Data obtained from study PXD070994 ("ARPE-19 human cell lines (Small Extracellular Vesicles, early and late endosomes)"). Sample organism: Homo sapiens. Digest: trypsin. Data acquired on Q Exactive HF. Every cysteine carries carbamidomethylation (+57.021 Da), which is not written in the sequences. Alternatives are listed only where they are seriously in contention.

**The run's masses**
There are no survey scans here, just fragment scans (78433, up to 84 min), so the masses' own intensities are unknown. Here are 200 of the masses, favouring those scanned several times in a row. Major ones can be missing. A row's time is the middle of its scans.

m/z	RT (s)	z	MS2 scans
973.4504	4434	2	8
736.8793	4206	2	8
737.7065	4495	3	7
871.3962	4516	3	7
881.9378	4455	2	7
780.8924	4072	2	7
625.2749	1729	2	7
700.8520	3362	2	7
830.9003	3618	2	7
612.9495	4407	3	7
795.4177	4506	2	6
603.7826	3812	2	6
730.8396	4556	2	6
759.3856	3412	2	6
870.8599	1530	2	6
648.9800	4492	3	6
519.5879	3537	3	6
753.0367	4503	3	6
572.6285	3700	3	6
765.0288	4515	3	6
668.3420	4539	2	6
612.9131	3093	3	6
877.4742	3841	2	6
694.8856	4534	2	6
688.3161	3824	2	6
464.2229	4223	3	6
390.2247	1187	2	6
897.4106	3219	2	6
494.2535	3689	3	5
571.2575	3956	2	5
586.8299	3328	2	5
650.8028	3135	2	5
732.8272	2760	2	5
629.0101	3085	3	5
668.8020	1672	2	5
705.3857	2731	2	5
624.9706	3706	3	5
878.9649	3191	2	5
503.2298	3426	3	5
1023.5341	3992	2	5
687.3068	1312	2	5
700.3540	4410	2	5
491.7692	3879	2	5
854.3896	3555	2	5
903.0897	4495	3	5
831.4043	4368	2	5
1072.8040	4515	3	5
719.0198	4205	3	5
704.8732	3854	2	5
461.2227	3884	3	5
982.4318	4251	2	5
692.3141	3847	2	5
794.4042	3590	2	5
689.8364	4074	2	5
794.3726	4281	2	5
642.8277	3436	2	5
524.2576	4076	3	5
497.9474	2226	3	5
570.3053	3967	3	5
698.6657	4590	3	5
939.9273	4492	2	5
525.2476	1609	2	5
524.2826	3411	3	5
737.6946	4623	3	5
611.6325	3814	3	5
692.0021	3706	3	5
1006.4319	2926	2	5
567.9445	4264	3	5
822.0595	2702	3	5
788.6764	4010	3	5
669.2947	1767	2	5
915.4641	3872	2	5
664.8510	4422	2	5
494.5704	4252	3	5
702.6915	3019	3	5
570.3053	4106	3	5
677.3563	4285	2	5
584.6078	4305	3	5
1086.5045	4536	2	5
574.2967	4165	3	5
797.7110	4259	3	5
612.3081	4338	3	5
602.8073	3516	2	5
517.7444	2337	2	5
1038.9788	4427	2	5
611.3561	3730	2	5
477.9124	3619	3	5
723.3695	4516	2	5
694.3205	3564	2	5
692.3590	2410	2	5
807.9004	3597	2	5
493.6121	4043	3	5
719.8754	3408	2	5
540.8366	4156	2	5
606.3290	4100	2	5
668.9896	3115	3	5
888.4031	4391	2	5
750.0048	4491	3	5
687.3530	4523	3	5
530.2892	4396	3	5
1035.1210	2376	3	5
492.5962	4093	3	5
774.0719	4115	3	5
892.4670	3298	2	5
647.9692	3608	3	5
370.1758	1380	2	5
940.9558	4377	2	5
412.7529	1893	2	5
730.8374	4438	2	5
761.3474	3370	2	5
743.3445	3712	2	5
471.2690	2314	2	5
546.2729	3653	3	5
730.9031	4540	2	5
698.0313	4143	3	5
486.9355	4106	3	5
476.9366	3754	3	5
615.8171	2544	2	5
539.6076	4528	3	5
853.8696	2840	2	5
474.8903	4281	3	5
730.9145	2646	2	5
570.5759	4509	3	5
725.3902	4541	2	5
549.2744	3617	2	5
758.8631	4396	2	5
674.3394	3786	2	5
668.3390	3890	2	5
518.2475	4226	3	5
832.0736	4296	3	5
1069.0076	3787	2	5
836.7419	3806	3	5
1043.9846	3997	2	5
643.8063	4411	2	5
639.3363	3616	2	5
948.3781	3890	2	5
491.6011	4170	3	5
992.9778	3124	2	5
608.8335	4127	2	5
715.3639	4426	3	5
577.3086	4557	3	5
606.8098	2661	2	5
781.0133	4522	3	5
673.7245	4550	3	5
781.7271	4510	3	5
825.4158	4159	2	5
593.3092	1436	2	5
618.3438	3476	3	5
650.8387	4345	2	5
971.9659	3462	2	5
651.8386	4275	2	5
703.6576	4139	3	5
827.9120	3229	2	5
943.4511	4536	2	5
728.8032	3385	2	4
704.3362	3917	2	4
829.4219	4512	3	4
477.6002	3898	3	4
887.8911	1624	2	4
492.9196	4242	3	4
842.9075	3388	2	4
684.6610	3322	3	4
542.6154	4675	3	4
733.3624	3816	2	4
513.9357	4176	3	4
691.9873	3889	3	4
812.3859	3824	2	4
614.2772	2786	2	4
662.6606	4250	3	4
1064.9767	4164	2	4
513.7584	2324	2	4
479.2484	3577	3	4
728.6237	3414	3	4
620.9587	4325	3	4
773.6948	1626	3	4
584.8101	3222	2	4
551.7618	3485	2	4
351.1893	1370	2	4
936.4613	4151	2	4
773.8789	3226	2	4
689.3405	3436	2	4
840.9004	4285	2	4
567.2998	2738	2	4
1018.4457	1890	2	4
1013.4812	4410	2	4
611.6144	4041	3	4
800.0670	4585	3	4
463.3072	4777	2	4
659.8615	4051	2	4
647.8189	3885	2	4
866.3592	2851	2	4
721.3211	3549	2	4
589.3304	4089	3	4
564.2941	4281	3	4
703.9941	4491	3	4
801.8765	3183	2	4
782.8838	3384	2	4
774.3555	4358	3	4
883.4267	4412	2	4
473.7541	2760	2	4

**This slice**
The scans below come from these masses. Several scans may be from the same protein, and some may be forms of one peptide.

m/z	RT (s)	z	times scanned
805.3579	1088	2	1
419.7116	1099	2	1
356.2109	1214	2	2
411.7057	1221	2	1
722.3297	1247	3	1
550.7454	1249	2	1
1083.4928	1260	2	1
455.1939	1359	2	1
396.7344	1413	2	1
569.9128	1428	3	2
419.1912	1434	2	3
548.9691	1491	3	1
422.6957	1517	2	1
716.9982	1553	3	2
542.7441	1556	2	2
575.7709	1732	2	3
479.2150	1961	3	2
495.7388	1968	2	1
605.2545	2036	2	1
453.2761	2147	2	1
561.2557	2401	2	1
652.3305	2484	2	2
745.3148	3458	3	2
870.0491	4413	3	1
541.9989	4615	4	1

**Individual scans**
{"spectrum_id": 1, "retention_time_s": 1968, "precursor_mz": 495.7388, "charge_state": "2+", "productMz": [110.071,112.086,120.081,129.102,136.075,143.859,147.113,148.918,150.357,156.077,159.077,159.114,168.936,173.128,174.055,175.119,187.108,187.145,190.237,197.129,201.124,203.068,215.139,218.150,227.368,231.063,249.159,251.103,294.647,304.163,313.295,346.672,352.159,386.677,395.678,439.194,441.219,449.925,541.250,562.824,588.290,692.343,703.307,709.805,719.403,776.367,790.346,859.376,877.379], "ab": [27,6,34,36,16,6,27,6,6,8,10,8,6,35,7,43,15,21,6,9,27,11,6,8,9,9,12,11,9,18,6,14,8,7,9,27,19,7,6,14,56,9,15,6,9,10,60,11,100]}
Peak assignments: [(110.07, "immonium H"), (112.09, "immonium R-NH3"), (120.08, "immonium F"), (173.13, "a(2)"), (175.12, "y(1)"), (201.12, "b(2)"), (203.07, "internal SD"), (294.65, "y(4)^2"), (304.16, "y(2)"), (352.16, "y(5)^2"), (386.68, "y(6)-H2O^2"), (395.68, "y(6)^2"), (439.19, "y(7)^2"), (441.22, "y(3)"), (588.29, "y(4)"), (703.31, "y(5)"), (790.35, "y(6)"), (859.38, "y(7)-H2O"), (877.38, "y(7)")]
ID: ISSDFHER
ID confidence: 90%

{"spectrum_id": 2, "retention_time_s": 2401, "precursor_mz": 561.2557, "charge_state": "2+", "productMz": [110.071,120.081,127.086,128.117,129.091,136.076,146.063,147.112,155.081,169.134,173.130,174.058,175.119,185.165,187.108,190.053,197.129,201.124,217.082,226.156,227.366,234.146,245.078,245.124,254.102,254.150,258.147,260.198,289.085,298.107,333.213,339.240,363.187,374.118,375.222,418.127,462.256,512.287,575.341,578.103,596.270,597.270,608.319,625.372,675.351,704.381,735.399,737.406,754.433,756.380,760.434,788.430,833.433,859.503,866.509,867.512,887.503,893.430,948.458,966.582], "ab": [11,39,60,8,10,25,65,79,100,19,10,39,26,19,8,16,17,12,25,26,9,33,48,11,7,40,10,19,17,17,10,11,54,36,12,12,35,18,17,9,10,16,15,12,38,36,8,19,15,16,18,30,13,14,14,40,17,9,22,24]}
Peak assignments: [(146.06, "a(1)"), (147.11, "y(1)"), (174.06, "b(1)"), (258.15, "y(2)-H2O"), (289.09, "b(2)"), (363.19, "y(3)"), (374.12, "internal DEE"), (418.13, "b(3)"), (462.26, "y(4)"), (575.34, "y(5)"), (704.38, "y(6)"), (833.43, "y(7)"), (948.46, "y(8)")]
ID: (ac)-MDEEIVSEK
ID confidence: 99%

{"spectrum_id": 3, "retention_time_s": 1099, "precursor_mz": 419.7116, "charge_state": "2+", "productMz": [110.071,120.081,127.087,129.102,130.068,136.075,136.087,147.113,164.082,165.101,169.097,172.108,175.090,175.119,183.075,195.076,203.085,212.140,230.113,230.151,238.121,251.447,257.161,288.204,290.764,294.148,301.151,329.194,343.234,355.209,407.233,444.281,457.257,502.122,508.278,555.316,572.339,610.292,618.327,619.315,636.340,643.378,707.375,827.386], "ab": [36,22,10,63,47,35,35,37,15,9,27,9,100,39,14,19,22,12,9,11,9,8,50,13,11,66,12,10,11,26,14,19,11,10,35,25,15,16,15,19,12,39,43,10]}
Peak assignments: [(129.10, "y(1)-H2O"), (147.11, "y(1)"), (175.09, "a(2)"), (203.09, "b(2)"), (230.15, "y(2)-CH4SO"), (294.15, "y(2)"), (301.15, "internal AQT"), (343.23, "y(3)-CH4SO"), (407.23, "y(3)"), (444.28, "y(4)-CH4SO"), (508.28, "y(4)"), (572.34, "y(5)-CH4SO"), (618.33, "y(5)-H2O"), (619.32, "y(5)-NH3"), (636.34, "y(5)"), (643.38, "y(6)-CH4SO"), (707.38, "y(6)")]
ID: MAQTIM(ox)K
ID confidence: 99%

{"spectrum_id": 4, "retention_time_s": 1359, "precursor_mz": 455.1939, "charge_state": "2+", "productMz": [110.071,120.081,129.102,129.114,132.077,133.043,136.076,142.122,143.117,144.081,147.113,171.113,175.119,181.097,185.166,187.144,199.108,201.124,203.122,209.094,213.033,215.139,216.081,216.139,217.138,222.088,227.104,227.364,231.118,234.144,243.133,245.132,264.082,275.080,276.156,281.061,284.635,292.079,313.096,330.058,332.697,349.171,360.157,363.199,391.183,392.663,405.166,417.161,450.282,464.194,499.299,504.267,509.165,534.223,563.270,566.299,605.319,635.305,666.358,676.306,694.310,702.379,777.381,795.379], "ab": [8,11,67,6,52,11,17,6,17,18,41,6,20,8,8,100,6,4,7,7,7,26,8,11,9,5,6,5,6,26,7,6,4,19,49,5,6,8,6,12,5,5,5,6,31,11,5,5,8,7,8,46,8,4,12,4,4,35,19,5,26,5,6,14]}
Peak assignments: [(129.10, "y(1)-H2O"), (133.04, "immonium C(cam)"), (147.11, "y(1)"), (275.08, "b(2)"), (276.16, "y(2)"), (360.16, "internal MLD"), (391.18, "y(3)"), (504.27, "y(4)"), (635.31, "y(5)")]
ID: NCMLDEK
ID confidence: 99%

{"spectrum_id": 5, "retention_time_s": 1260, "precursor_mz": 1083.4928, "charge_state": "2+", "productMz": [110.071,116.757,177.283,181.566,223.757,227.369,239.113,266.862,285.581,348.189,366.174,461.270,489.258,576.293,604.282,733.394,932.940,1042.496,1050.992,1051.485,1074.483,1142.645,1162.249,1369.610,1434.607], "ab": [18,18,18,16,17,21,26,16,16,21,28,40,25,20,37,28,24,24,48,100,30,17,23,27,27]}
Peak assignments: [(110.07, "immonium H"), (239.11, "b(2)"), (348.19, "y(3)"), (366.17, "internal HID"), (461.27, "y(4)"), (489.26, "b(4)"), (576.29, "y(5)"), (604.28, "b(5)"), (1050.99, "precursor-CH4SO^2"), (1051.49, "precursor-CH4SO^2 13C"), (1074.48, "precursor-NH3^2")]
ID: HTHIDKPDCSGPPM(ox)DISNK as its M+1 isotope
ID confidence: 65%
Competing matches: HTHIDKPDCSGPP(ox)MDISNK as its M+1 isotope 5%; HTHIDKPDCSGP(ox)PMDISNK as its M+1 isotope 5%; HTHIDKP(ox)DCSGPPMDISNK as its M+1 isotope 5%
Localization is not certain.

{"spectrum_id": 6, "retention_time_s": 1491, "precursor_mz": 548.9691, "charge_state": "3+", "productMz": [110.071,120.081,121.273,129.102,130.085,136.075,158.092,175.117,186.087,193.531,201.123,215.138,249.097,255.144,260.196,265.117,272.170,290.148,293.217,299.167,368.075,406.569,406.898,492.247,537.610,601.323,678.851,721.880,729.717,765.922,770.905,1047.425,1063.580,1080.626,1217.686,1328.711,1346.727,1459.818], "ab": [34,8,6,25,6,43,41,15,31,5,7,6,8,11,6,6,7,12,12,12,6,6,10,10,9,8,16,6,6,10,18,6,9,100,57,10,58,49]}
Peak assignments: [(110.07, "immonium H"), (158.09, "a(2)"), (175.12, "y(1)"), (186.09, "b(2)"), (255.14, "y(2)-NH3"), (272.17, "y(2)"), (299.17, "b(3)"), (678.85, "b(12)-NH3^2"), (765.92, "y(13)^2"), (1063.58, "y(9)-NH3"), (1080.63, "y(9)"), (1217.69, "y(10)"), (1328.71, "y(11)-H2O"), (1346.73, "y(11)"), (1459.82, "y(12)")]
ID: NAIEHPVRTNQIPR
ID confidence: 99%

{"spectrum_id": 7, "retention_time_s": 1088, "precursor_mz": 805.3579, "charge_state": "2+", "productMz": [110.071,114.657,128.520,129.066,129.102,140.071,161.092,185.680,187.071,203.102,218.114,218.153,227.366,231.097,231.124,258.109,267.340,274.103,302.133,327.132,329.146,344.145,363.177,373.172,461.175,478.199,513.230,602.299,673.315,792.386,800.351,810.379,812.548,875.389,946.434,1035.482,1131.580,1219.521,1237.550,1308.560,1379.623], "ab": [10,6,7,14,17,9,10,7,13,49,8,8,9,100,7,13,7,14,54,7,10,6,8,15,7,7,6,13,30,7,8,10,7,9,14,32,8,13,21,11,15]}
Peak assignments: [(110.07, "immonium H"), (129.07, "internal GA"), (161.09, "y(2)"), (187.07, "internal EG"), (203.10, "a(2)"), (218.11, "y(3)"), (231.10, "b(2)"), (258.11, "internal EGA"), (274.10, "internal ASD"), (302.13, "b(3)"), (329.15, "y(4)-H2O"), (363.18, "internal PQH"), (373.17, "b(4)"), (513.23, "internal PAASEG"), (673.32, "y(8)"), (800.35, "b(8)"), (810.38, "y(9)"), (1035.48, "y(11)"), (1219.52, "y(13)-H2O"), (1237.55, "y(13)"), (1308.56, "y(14)"), (1379.62, "y(15)")]
ID: TEAASDPQHPAASEGAA
ID confidence: 99%

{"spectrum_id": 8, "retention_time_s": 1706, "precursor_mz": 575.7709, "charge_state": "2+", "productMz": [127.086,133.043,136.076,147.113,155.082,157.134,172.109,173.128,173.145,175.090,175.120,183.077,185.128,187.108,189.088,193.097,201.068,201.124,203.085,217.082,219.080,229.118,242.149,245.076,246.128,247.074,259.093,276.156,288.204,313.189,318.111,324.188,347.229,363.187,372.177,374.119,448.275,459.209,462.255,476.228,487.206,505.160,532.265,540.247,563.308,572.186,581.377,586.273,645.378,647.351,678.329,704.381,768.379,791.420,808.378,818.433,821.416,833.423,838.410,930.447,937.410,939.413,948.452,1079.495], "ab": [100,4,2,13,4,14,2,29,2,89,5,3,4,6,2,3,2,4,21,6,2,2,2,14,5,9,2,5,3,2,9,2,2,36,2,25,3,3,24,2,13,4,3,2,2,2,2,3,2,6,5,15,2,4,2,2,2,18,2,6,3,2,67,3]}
Relative to scan 2, the neutral mass is about 29.03 Da heavier. The peaks in common include scan 2's y(1), y(3), y(4), y(6), y(7) and y(8). Shifted by that mass: scan 2's b(1) to 203.09 (b(2) here), b(2) to 318.11 (b(3) here).
Peak assignments: [(147.11, "y(1)"), (175.09, "a(2)"), (187.11, "internal VS"), (189.09, "internal SE-CO"), (203.09, "b(2)"), (217.08, "internal SE"), (219.08, "internal MD-CO"), (245.08, "internal DE"), (247.07, "internal MD"), (259.09, "internal EE"), (276.16, "y(2)"), (318.11, "b(3)"), (363.19, "y(3)"), (372.18, "internal EEI"), (374.12, "internal DEE"), (462.26, "y(4)"), (487.21, "internal DEEI"), (505.16, "internal MDEE"), (540.25, "y(9)^2"), (704.38, "y(6)"), (833.42, "y(7)"), (930.45, "y(8)-H2O"), (948.45, "y(8)"), (1079.50, "y(9)")]
ID: AMDEEIVSEK
ID confidence: 99%

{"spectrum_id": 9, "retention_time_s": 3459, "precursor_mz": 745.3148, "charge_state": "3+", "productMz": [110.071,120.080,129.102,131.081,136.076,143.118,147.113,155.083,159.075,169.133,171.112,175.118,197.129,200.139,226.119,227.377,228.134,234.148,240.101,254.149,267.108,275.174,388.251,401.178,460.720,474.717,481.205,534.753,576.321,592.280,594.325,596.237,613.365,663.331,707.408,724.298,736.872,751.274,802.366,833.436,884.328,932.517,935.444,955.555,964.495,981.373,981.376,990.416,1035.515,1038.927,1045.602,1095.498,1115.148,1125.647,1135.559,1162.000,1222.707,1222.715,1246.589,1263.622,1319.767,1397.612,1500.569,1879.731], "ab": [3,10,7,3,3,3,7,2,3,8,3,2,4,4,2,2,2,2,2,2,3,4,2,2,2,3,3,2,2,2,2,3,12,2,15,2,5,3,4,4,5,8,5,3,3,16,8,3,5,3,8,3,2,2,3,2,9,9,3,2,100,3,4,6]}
Peak assignments: [(110.07, "immonium H"), (120.08, "immonium F"), (129.10, "y(1)-H2O"), (131.08, "a(2)"), (147.11, "y(1)"), (159.08, "b(2)"), (228.13, "a(3)"), (234.15, "y(2)"), (481.21, "y(4)"), (596.24, "y(5)"), (724.30, "y(6)"), (884.33, "y(7)"), (981.38, "y(8)"), (1500.57, "y(12)"), (1879.73, "y(15)")]
ID: TGPVLEHPDCFPCQDCSSK
ID confidence: 99%

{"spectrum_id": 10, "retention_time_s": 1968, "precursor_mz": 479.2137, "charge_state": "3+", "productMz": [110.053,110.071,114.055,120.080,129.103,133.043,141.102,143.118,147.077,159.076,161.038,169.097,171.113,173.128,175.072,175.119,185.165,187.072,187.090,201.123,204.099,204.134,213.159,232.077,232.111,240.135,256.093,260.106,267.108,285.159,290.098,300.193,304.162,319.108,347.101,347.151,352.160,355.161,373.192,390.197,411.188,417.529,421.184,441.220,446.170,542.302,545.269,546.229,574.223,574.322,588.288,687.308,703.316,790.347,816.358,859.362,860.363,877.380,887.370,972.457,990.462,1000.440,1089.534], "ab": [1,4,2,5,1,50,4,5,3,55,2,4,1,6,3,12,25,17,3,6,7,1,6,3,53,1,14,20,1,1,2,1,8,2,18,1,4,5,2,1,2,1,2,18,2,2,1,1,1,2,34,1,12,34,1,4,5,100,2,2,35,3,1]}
Against scan 1, the neutral mass is about 445.16 Da heavier. The peaks in common include scan 1's y(1), y(2), y(3), y(4), y(5), y(5)^2, y(6) and y(7).
Peak assignments: [(110.07, "immonium H"), (120.08, "immonium F"), (133.04, "immonium C(cam)"), (147.08, "internal SS-CO"), (159.08, "a(2)"), (173.13, "internal IS-CO"), (175.07, "internal SS"), (175.12, "y(1)"), (185.17, "internal VI-CO"), (187.07, "b(2)"), (201.12, "internal IS"), (213.16, "internal VI"), (232.11, "internal CV-CO"), (260.11, "internal CV"), (267.11, "internal HE"), (290.10, "internal SSD"), (300.19, "internal VIS"), (304.16, "y(2)"), (319.11, "a(3)"), (347.10, "b(3)"), (352.16, "y(5)^2"), (373.19, "internal CVI"), (441.22, "y(3)"), (446.17, "b(4)"), (545.27, "y(9)^2"), (588.29, "y(4)"), (703.32, "y(5)"), (790.35, "y(6)"), (859.36, "y(7)-H2O"), (877.38, "y(7)"), (972.46, "y(8)-H2O"), (990.46, "y(8)"), (1089.53, "y(9)")]
ID: DACVISSDFHER
ID confidence: 99%

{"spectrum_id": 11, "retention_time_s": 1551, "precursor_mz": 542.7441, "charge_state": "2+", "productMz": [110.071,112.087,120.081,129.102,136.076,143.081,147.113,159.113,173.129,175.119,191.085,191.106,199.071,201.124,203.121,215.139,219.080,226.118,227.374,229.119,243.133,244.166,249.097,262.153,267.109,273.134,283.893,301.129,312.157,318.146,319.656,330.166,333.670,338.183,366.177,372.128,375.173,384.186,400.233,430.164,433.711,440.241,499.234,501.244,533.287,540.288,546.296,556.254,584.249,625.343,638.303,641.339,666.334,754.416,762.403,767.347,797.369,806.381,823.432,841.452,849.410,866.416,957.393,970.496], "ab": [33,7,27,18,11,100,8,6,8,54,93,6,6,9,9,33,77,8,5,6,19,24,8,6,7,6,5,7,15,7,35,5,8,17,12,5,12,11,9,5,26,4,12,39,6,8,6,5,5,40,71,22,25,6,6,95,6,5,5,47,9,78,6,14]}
Peak assignments: [(110.07, "immonium H"), (112.09, "immonium R-NH3"), (136.08, "immonium Y"), (175.12, "y(1)"), (191.09, "a(2)"), (201.12, "internal VE-CO"), (219.08, "b(2)"), (229.12, "internal VE"), (249.10, "internal EH-H2O"), (267.11, "internal EH"), (273.13, "internal HY-CO"), (301.13, "internal HY"), (318.15, "b(3)"), (319.66, "y(4)^2"), (338.18, "y(2)"), (366.18, "internal VEH"), (375.17, "y(5)-H2O^2"), (433.71, "y(6)^2"), (499.23, "y(7)^2"), (501.24, "y(3)"), (556.25, "a(5)"), (584.25, "b(5)"), (638.30, "y(4)"), (767.35, "y(5)"), (866.42, "y(6)")]
ID: SMVEHYYR
ID confidence: 90%

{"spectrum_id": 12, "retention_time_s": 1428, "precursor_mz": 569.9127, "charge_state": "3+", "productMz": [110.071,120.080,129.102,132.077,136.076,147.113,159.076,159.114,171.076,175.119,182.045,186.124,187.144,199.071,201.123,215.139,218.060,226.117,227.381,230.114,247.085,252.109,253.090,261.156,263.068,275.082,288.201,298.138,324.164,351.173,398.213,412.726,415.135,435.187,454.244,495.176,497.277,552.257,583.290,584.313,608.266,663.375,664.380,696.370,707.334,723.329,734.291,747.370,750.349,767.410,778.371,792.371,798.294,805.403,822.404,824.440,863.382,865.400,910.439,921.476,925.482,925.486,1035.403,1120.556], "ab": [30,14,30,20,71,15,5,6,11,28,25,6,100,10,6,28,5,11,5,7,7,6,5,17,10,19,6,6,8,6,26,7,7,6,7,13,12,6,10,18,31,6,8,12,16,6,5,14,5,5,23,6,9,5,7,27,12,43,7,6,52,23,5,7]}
Peak assignments: [(110.07, "immonium H"), (129.10, "y(1)-H2O"), (136.08, "immonium Y"), (147.11, "y(1)"), (199.07, "b(2)-CH4SO"), (261.16, "y(2)"), (263.07, "b(2)"), (324.16, "internal SVH"), (398.21, "y(3)"), (497.28, "y(4)"), (584.31, "y(5)"), (723.33, "y(11)^2"), (734.29, "b(6)-CH4SO"), (747.37, "y(6)"), (798.29, "b(6)"), (910.44, "y(7)")]
ID: DM(ox)YDKEYYSVHNK
ID confidence: 99%

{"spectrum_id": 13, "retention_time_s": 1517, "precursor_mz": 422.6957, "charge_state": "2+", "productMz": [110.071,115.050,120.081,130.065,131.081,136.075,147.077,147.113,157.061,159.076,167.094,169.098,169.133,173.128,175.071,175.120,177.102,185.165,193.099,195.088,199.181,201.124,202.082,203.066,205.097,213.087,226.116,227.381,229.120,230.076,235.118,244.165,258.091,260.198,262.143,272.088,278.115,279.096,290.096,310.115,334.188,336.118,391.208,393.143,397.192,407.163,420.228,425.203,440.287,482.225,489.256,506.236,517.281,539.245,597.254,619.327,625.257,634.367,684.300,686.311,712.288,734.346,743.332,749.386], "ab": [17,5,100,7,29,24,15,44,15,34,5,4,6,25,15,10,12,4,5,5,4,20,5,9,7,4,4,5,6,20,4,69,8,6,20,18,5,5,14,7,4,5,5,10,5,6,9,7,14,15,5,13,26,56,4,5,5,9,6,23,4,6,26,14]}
Peak assignments: [(115.05, "internal GG"), (120.08, "immonium F"), (131.08, "a(2)"), (136.08, "immonium Y"), (147.11, "y(1)"), (159.08, "b(2)"), (177.10, "internal GF-CO"), (205.10, "internal GF"), (262.14, "y(2)"), (278.12, "internal GGY"), (279.10, "internal YD"), (336.12, "internal GYD"), (393.14, "internal GGYD"), (425.20, "y(3)"), (482.23, "y(4)"), (539.25, "y(5)"), (686.31, "y(6)"), (743.33, "y(7)")]
ID: TGFGGYDK
ID confidence: 99%

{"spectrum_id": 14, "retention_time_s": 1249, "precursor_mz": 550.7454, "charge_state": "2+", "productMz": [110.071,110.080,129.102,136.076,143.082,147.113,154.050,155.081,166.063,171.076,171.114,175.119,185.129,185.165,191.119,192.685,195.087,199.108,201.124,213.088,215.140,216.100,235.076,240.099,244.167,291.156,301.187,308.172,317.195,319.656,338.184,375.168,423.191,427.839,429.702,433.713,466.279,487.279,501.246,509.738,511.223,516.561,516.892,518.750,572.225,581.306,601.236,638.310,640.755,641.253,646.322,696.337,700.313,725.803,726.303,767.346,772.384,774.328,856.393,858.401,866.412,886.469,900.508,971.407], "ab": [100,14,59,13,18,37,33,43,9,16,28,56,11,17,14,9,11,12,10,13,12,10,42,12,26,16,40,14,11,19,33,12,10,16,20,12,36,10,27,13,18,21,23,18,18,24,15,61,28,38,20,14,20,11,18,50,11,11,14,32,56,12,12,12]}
Against scan 11, this peptide measures about 16.00 Da heavier. Shared peaks include scan 11's y(1), y(2), y(3), y(4), y(4)^2, y(5), y(6) and y(6)^2. Moved by the same mass: that scan's b(2) to 235.08.
Peak assignments: [(110.07, "immonium H"), (136.08, "immonium Y"), (171.08, "b(2)-CH4SO"), (175.12, "y(1)"), (235.08, "b(2)"), (319.66, "y(4)^2"), (338.18, "y(2)"), (375.17, "y(5)-H2O^2"), (433.71, "y(6)^2"), (501.25, "y(3)"), (518.75, "precursor-CH4SO^2"), (638.31, "y(4)"), (767.35, "y(5)"), (866.41, "y(6)")]
ID: SM(ox)VEHYYR
ID confidence: 99%

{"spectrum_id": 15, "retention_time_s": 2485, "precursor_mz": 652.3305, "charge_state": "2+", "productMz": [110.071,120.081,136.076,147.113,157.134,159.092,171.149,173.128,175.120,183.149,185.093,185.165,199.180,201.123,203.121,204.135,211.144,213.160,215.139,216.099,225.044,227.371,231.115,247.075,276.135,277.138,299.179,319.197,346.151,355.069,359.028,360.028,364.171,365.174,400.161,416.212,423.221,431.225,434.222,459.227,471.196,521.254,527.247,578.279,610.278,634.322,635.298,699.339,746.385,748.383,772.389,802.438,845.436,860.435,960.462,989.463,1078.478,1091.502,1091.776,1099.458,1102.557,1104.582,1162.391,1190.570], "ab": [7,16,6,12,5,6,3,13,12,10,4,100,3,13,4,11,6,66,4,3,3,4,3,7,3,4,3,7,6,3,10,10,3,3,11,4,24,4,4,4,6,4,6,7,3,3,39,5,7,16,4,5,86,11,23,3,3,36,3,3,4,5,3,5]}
Peak assignments: [(147.11, "y(1)"), (183.15, "internal PL-CO"), (185.17, "a(2)"), (201.12, "y(2)-NH3"), (203.12, "internal VM-CO"), (211.14, "internal PL"), (213.16, "b(2)"), (231.12, "internal VM"), (247.08, "internal MD"), (319.20, "y(3)"), (416.21, "y(4)-H2O"), (423.22, "y(9)^2"), (434.22, "y(4)"), (459.23, "b(4)"), (521.25, "y(5)"), (527.25, "internal PLGGSD"), (578.28, "y(6)"), (635.30, "y(7)"), (748.38, "y(8)"), (845.44, "y(9)"), (960.46, "y(10)"), (1091.50, "y(11)"), (1190.57, "y(12)")]
ID: IVMDPLGGSDTAK
ID confidence: 99%

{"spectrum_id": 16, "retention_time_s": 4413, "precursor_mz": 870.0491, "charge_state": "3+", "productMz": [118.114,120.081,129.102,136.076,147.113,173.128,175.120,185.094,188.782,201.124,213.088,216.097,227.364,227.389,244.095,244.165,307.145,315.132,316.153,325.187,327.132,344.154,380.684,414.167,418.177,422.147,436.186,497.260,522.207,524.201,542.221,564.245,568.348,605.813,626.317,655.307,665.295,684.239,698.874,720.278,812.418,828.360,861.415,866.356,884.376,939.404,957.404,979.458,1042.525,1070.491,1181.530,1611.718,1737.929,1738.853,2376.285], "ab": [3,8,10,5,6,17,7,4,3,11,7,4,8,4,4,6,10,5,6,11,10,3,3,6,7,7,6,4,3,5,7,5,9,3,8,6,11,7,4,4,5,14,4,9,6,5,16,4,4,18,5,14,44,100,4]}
Peak assignments: [(120.08, "immonium F"), (129.10, "y(1)-H2O"), (136.08, "immonium Y"), (147.11, "y(1)"), (173.13, "a(2)"), (201.12, "b(2)"), (307.15, "y(2)"), (316.15, "b(3)"), (327.13, "internal PDN"), (414.17, "internal PDNS"), (418.18, "y(3)-H2O"), (436.19, "y(3)"), (522.21, "internal VDFC"), (542.22, "internal PDNSQ"), (564.25, "y(4)"), (655.31, "internal PDNSQL"), (665.30, "y(5)"), (720.28, "b(6)-NH3"), (828.36, "y(6)"), (866.36, "b(7)-H2O"), (884.38, "b(7)"), (939.40, "y(7)-H2O"), (957.40, "y(7)"), (979.46, "b(8)-H2O"), (1070.49, "y(8)"), (1181.53, "y(9)-NH3"), (1611.72, "y(13)")]
ID: TVDFCNFIPDNSQLEYTQECK
ID confidence: 99%

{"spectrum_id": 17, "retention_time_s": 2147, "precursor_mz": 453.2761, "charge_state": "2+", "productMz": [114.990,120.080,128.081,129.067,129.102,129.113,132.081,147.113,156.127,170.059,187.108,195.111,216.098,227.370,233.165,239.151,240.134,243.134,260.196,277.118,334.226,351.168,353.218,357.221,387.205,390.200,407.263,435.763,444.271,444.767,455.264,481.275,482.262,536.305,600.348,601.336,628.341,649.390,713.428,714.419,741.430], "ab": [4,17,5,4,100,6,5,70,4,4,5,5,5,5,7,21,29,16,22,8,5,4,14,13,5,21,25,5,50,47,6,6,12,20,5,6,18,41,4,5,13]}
Peak assignments: [(120.08, "immonium F"), (129.10, "y(1)-H2O"), (147.11, "y(1)"), (239.15, "b(2)-H2O"), (240.13, "b(2)-NH3"), (243.13, "internal LE"), (260.20, "y(2)"), (277.12, "internal EF"), (353.22, "b(3)-NH3"), (390.20, "internal LEF"), (407.26, "y(3)"), (444.27, "precursor-H2O^2"), (444.77, "precursor-NH3^2"), (481.28, "b(4)-H2O"), (482.26, "b(4)-NH3"), (536.31, "y(4)"), (628.34, "b(5)-H2O"), (649.39, "y(5)"), (741.43, "b(6)-H2O")]
ID: QKLEFLK
ID confidence: 99%

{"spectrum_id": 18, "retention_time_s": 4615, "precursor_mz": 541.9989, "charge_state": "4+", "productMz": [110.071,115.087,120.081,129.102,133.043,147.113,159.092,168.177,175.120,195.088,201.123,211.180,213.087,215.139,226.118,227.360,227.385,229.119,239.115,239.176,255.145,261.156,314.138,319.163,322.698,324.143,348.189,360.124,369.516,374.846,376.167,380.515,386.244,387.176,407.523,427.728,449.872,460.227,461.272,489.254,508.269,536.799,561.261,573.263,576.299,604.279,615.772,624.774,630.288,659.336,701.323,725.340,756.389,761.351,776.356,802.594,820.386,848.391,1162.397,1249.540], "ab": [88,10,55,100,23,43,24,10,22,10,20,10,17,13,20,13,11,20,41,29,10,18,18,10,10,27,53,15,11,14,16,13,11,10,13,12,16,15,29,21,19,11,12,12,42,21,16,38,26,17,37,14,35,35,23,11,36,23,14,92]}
Peak assignments: [(110.07, "immonium H"), (129.10, "y(1)-H2O"), (133.04, "immonium C(cam)"), (147.11, "y(1)"), (239.12, "b(2)"), (261.16, "y(2)"), (348.19, "y(3)"), (360.12, "internal PM(ox)D"), (376.17, "b(3)"), (461.27, "y(4)"), (489.25, "b(4)"), (576.30, "y(5)"), (604.28, "b(5)"), (615.77, "b(11)-H2O^2"), (624.77, "b(11)^2"), (659.34, "y(6)-CH4SO"), (756.39, "y(7)-CH4SO"), (820.39, "y(7)")]
ID: HTHIDKPDCSGPPM(ox)DISNK
ID confidence: 99%

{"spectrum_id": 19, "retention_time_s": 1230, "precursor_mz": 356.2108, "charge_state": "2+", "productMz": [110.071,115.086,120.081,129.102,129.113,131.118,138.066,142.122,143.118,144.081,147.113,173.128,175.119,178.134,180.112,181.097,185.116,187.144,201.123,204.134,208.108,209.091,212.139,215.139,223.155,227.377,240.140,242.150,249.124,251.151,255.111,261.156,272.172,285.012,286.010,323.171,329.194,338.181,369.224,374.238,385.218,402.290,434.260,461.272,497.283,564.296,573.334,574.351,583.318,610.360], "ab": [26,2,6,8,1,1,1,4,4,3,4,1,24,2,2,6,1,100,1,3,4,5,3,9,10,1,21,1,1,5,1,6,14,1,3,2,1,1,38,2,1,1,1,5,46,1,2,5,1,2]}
Peak assignments: [(110.07, "immonium H"), (129.10, "y(1)-H2O"), (147.11, "y(1)"), (204.13, "y(2)"), (223.16, "a(2)"), (251.15, "b(2)"), (261.16, "y(3)"), (338.18, "b(3)"), (374.24, "y(4)"), (461.27, "y(5)"), (574.35, "y(6)")]
ID: HISIGGK
ID confidence: 99%

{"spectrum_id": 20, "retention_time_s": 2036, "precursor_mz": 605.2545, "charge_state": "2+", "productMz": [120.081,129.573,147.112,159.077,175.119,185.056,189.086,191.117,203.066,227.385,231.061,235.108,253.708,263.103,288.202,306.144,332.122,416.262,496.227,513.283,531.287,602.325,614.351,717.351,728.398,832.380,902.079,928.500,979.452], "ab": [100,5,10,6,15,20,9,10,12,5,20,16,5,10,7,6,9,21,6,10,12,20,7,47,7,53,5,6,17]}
Peak assignments: [(120.08, "immonium F"), (175.12, "y(1)"), (203.07, "a(2)"), (231.06, "b(2)"), (235.11, "internal DF-CO"), (263.10, "internal DF"), (288.20, "y(2)"), (416.26, "y(3)"), (513.28, "y(4)-H2O"), (531.29, "y(4)"), (602.33, "y(5)"), (717.35, "y(6)"), (832.38, "y(7)"), (979.45, "y(8)")]
ID: DDFDDADQLR
ID confidence: 99%

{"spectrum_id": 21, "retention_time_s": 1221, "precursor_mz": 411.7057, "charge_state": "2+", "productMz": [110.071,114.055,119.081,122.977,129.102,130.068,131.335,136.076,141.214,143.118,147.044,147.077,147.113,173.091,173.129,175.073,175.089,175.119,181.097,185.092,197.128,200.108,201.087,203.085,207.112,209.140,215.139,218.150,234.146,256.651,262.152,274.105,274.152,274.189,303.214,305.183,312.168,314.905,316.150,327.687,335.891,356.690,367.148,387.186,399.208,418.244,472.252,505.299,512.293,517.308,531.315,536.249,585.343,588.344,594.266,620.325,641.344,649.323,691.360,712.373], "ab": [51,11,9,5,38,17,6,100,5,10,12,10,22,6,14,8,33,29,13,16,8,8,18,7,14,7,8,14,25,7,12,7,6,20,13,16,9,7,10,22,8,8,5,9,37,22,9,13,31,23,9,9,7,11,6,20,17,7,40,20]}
Peak assignments: [(129.10, "y(1)-H2O"), (147.11, "y(1)"), (175.09, "a(2)"), (203.09, "b(2)"), (234.15, "y(2)"), (305.18, "y(3)"), (505.30, "y(5)"), (620.33, "y(6)"), (691.36, "y(7)")]
ID: MADSLASK
ID confidence: 99%

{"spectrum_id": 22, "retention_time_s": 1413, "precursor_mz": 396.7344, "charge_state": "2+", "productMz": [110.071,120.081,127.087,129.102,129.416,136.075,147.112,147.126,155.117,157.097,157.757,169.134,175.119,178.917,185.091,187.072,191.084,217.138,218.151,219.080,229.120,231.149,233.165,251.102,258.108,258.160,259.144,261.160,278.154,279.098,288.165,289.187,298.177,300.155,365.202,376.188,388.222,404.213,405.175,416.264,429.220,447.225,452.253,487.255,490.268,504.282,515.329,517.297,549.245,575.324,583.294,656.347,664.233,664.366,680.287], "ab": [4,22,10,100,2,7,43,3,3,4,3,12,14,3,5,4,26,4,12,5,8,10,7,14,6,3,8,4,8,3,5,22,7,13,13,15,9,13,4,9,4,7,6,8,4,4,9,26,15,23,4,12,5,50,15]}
Peak assignments: [(120.08, "immonium F"), (129.10, "y(1)-H2O"), (147.11, "y(1)"), (218.15, "y(2)"), (258.11, "internal DAA"), (258.16, "b(2)-H2O"), (259.14, "b(2)-NH3"), (288.17, "b(5)^2"), (289.19, "y(3)"), (300.16, "internal LDA"), (376.19, "internal FLD"), (388.22, "precursor-NH3^2"), (404.21, "y(4)"), (447.23, "internal FLDA"), (487.26, "b(4)-NH3"), (504.28, "b(4)"), (517.30, "y(5)"), (575.32, "b(5)"), (664.37, "y(6)")]
ID: KFLDAAK
ID confidence: 98%

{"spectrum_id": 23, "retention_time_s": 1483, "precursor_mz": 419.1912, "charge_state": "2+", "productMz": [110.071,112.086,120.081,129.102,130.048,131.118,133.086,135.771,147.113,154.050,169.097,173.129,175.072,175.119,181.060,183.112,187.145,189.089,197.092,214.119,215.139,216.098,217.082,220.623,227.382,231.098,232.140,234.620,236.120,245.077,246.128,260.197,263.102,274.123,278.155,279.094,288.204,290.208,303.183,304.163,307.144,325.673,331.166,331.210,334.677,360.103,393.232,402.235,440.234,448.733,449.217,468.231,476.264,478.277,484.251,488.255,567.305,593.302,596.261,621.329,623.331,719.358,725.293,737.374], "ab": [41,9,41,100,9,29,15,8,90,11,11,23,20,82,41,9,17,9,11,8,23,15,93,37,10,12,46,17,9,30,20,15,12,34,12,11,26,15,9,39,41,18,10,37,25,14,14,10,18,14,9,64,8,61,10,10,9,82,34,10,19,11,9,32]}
Peak assignments: [(112.09, "immonium R-NH3"), (120.08, "immonium F"), (175.12, "y(1)"), (217.08, "a(2)"), (232.14, "y(2)"), (245.08, "b(2)"), (304.16, "internal FVG"), (331.21, "y(3)"), (360.10, "b(3)"), (478.28, "y(4)"), (593.30, "y(5)")]
ID: DEDFVGR
ID confidence: 98%

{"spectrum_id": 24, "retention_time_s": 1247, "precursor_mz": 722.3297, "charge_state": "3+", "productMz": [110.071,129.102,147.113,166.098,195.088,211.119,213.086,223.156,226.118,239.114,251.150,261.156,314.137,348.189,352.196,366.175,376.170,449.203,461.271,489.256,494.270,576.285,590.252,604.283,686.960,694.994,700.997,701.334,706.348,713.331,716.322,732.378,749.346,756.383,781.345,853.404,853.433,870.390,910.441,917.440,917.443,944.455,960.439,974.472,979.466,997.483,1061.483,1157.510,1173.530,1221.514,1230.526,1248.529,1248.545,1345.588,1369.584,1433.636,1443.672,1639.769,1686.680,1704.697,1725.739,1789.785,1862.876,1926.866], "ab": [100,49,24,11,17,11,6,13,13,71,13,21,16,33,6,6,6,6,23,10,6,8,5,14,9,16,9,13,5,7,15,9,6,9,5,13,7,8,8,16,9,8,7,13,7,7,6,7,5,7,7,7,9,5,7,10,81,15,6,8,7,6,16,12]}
Same neutral mass as scan 18, in a different charge state, but 56 min earlier. Recurring here: scan 18's b(2), b(3), b(4), b(5), y(1), y(2), y(3) and y(4).
Peak assignments: [(110.07, "immonium H"), (129.10, "y(1)-H2O"), (147.11, "y(1)"), (211.12, "a(2)"), (213.09, "internal PD"), (223.16, "internal HI-CO"), (239.11, "b(2)"), (251.15, "internal HI"), (261.16, "y(2)"), (348.19, "y(3)"), (352.20, "internal THI"), (366.18, "internal HID"), (376.17, "b(3)"), (461.27, "y(4)"), (489.26, "b(4)"), (494.27, "internal HIDK"), (576.29, "a(5)"), (604.28, "b(5)"), (701.00, "precursor-CH4SO^3"), (701.33, "precursor-CH4SO^3 13C"), (716.32, "precursor-H2O^3"), (732.38, "b(6)"), (756.38, "y(7)-CH4SO"), (781.35, "y(14)^2"), (917.44, "y(8)"), (944.46, "b(8)"), (974.47, "y(9)"), (1061.48, "y(10)"), (1173.53, "b(10)-H2O"), (1221.51, "y(11)"), (1230.53, "b(11)-H2O"), (1248.55, "b(11)"), (1345.59, "b(12)"), (1686.68, "b(15)-H2O"), (1704.70, "b(15)"), (1789.79, "y(16)"), (1862.88, "y(17)-CH4SO"), (1926.87, "y(17)")]
ID: HTHIDKPDCSGPPM(ox)DISNK
ID confidence: 99%

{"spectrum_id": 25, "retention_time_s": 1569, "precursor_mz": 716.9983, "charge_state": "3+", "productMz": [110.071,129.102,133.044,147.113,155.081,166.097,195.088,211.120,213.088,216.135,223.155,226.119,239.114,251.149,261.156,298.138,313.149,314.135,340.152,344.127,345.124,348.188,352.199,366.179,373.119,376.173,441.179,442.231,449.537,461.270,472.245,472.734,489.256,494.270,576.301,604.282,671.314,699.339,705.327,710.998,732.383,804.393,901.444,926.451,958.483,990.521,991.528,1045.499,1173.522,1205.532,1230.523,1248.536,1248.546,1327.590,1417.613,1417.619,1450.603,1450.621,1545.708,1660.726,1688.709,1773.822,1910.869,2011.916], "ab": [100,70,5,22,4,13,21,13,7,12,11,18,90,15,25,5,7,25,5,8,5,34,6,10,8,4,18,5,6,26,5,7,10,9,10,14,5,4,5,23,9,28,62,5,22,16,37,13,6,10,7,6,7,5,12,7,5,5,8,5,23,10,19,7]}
Compared with scan 18, this peptide measures about 15.99 Da lighter. Shared peaks include scan 18's b(3), b(4), b(5), y(1), y(2), y(3), y(4) and y(5). Shifted by that mass: scan 18's y(7) to 804.39.
Peak assignments: [(110.07, "immonium H"), (129.10, "y(1)-H2O"), (133.04, "immonium C(cam)"), (147.11, "y(1)"), (155.08, "internal GP"), (211.12, "a(2)"), (213.09, "internal PD"), (223.16, "internal HI-CO"), (239.11, "b(2)"), (251.15, "internal HI"), (261.16, "y(2)"), (344.13, "internal PMD"), (348.19, "y(3)"), (352.20, "internal THI"), (366.18, "internal HID"), (373.12, "internal PDC"), (376.17, "b(3)"), (441.18, "internal PPMD"), (461.27, "y(4)"), (472.73, "b(8)^2"), (489.26, "b(4)"), (494.27, "internal HIDK"), (576.30, "y(5)"), (604.28, "b(5)"), (671.31, "y(18)^3"), (711.00, "precursor-H2O^3"), (732.38, "b(6)"), (804.39, "y(7)"), (901.44, "y(8)"), (926.45, "b(8)-H2O"), (1045.50, "y(10)"), (1173.52, "b(10)-H2O"), (1205.53, "y(11)"), (1230.52, "b(11)-H2O"), (1248.55, "b(11)"), (1327.59, "b(12)-H2O"), (1417.61, "y(13)"), (1545.71, "y(14)"), (1660.73, "y(15)"), (1688.71, "b(15)"), (1773.82, "y(16)"), (1910.87, "y(17)"), (2011.92, "y(18)")]
ID: HTHIDKPDCSGPPMDISNK
ID confidence: 99%

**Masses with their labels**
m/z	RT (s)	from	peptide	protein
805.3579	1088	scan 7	TEAASDPQHPAASEGAA	VAT1
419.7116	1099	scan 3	MAQTIM(ox)K	ATP6V1D
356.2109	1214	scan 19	HISIGGK	MET
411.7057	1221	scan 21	MADSLASK	BET1L
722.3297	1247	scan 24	HTHIDKPDCSGPPM(ox)DISNK	TM9SF2
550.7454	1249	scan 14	SM(ox)VEHYYR	RAB33A
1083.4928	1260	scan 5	HTHIDKPDCSGPPM(ox)DISNK as its M+1 isotope (site uncertain)	TM9SF2
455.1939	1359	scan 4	NCMLDEK	MET
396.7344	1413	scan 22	KFLDAAK	RMC1 (or a close relative)
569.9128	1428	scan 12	DM(ox)YDKEYYSVHNK	MET
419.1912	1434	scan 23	DEDFVGR	NDFIP1
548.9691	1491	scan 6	NAIEHPVRTNQIPR	TM9SF2
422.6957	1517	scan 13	TGFGGYDK	VAT1
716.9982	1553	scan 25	HTHIDKPDCSGPPMDISNK	TM9SF2
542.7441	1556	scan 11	SMVEHYYR	RAB33A
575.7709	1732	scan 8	AMDEEIVSEK	SLC9A6
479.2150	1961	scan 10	DACVISSDFHER	TM9SF2
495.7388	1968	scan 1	ISSDFHER	TM9SF2
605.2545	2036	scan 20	DDFDDADQLR	NDFIP1
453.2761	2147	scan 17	QKLEFLK	TM9SF2
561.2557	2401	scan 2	(ac)-MDEEIVSEK	SLC9A6
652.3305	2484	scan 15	IVMDPLGGSDTAK	VAT1
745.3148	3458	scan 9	TGPVLEHPDCFPCQDCSSK	MET
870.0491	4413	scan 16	TVDFCNFIPDNSQLEYTQECK	RMC1
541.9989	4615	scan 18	HTHIDKPDCSGPPM(ox)DISNK	TM9SF2

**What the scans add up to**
- Scans 1, 5, 6, 10, 17, 18, 24 and 25: 5 peptides of Transmembrane 9 superfamily member 2 (TM9SF2, Q99805). These scans cover residues 137-143, 192-203, 242-260 and 496-509 of its 663 residues.
- Scans 2 and 8: 2 peptides of Sodium/hydrogen exchanger 6 (SLC9A6, Q92581). These scans cover residues 52-61 of its 701 residues.
- Scans 4, 9, 12 and 19: 4 peptides of Hepatocyte growth factor receptor (MET, P08581). These scans cover residues 86-104, 689-695, 1209-1215 and 1228-1240 of its 1390 residues.
- Scans 7, 13 and 15: 3 peptides of Synaptic vesicle membrane protein VAT-1 homolog (VAT1, Q99536). These scans cover residues 23-39, 54-61 and 259-271 of its 393 residues.
- Scans 16 and 22: 2 peptides of Regulator of MON1-CCZ1 complex (RMC1, Q96DM3). These scans cover residues 87-107 and 595-601 of its 657 residues. 1 of the peptides could also come from a close relative.
- Scans 20 and 23: 2 peptides of NEDD4 family-interacting protein 1 (NDFIP1, Q9BT67). These scans cover residues 95-111 of its 221 residues.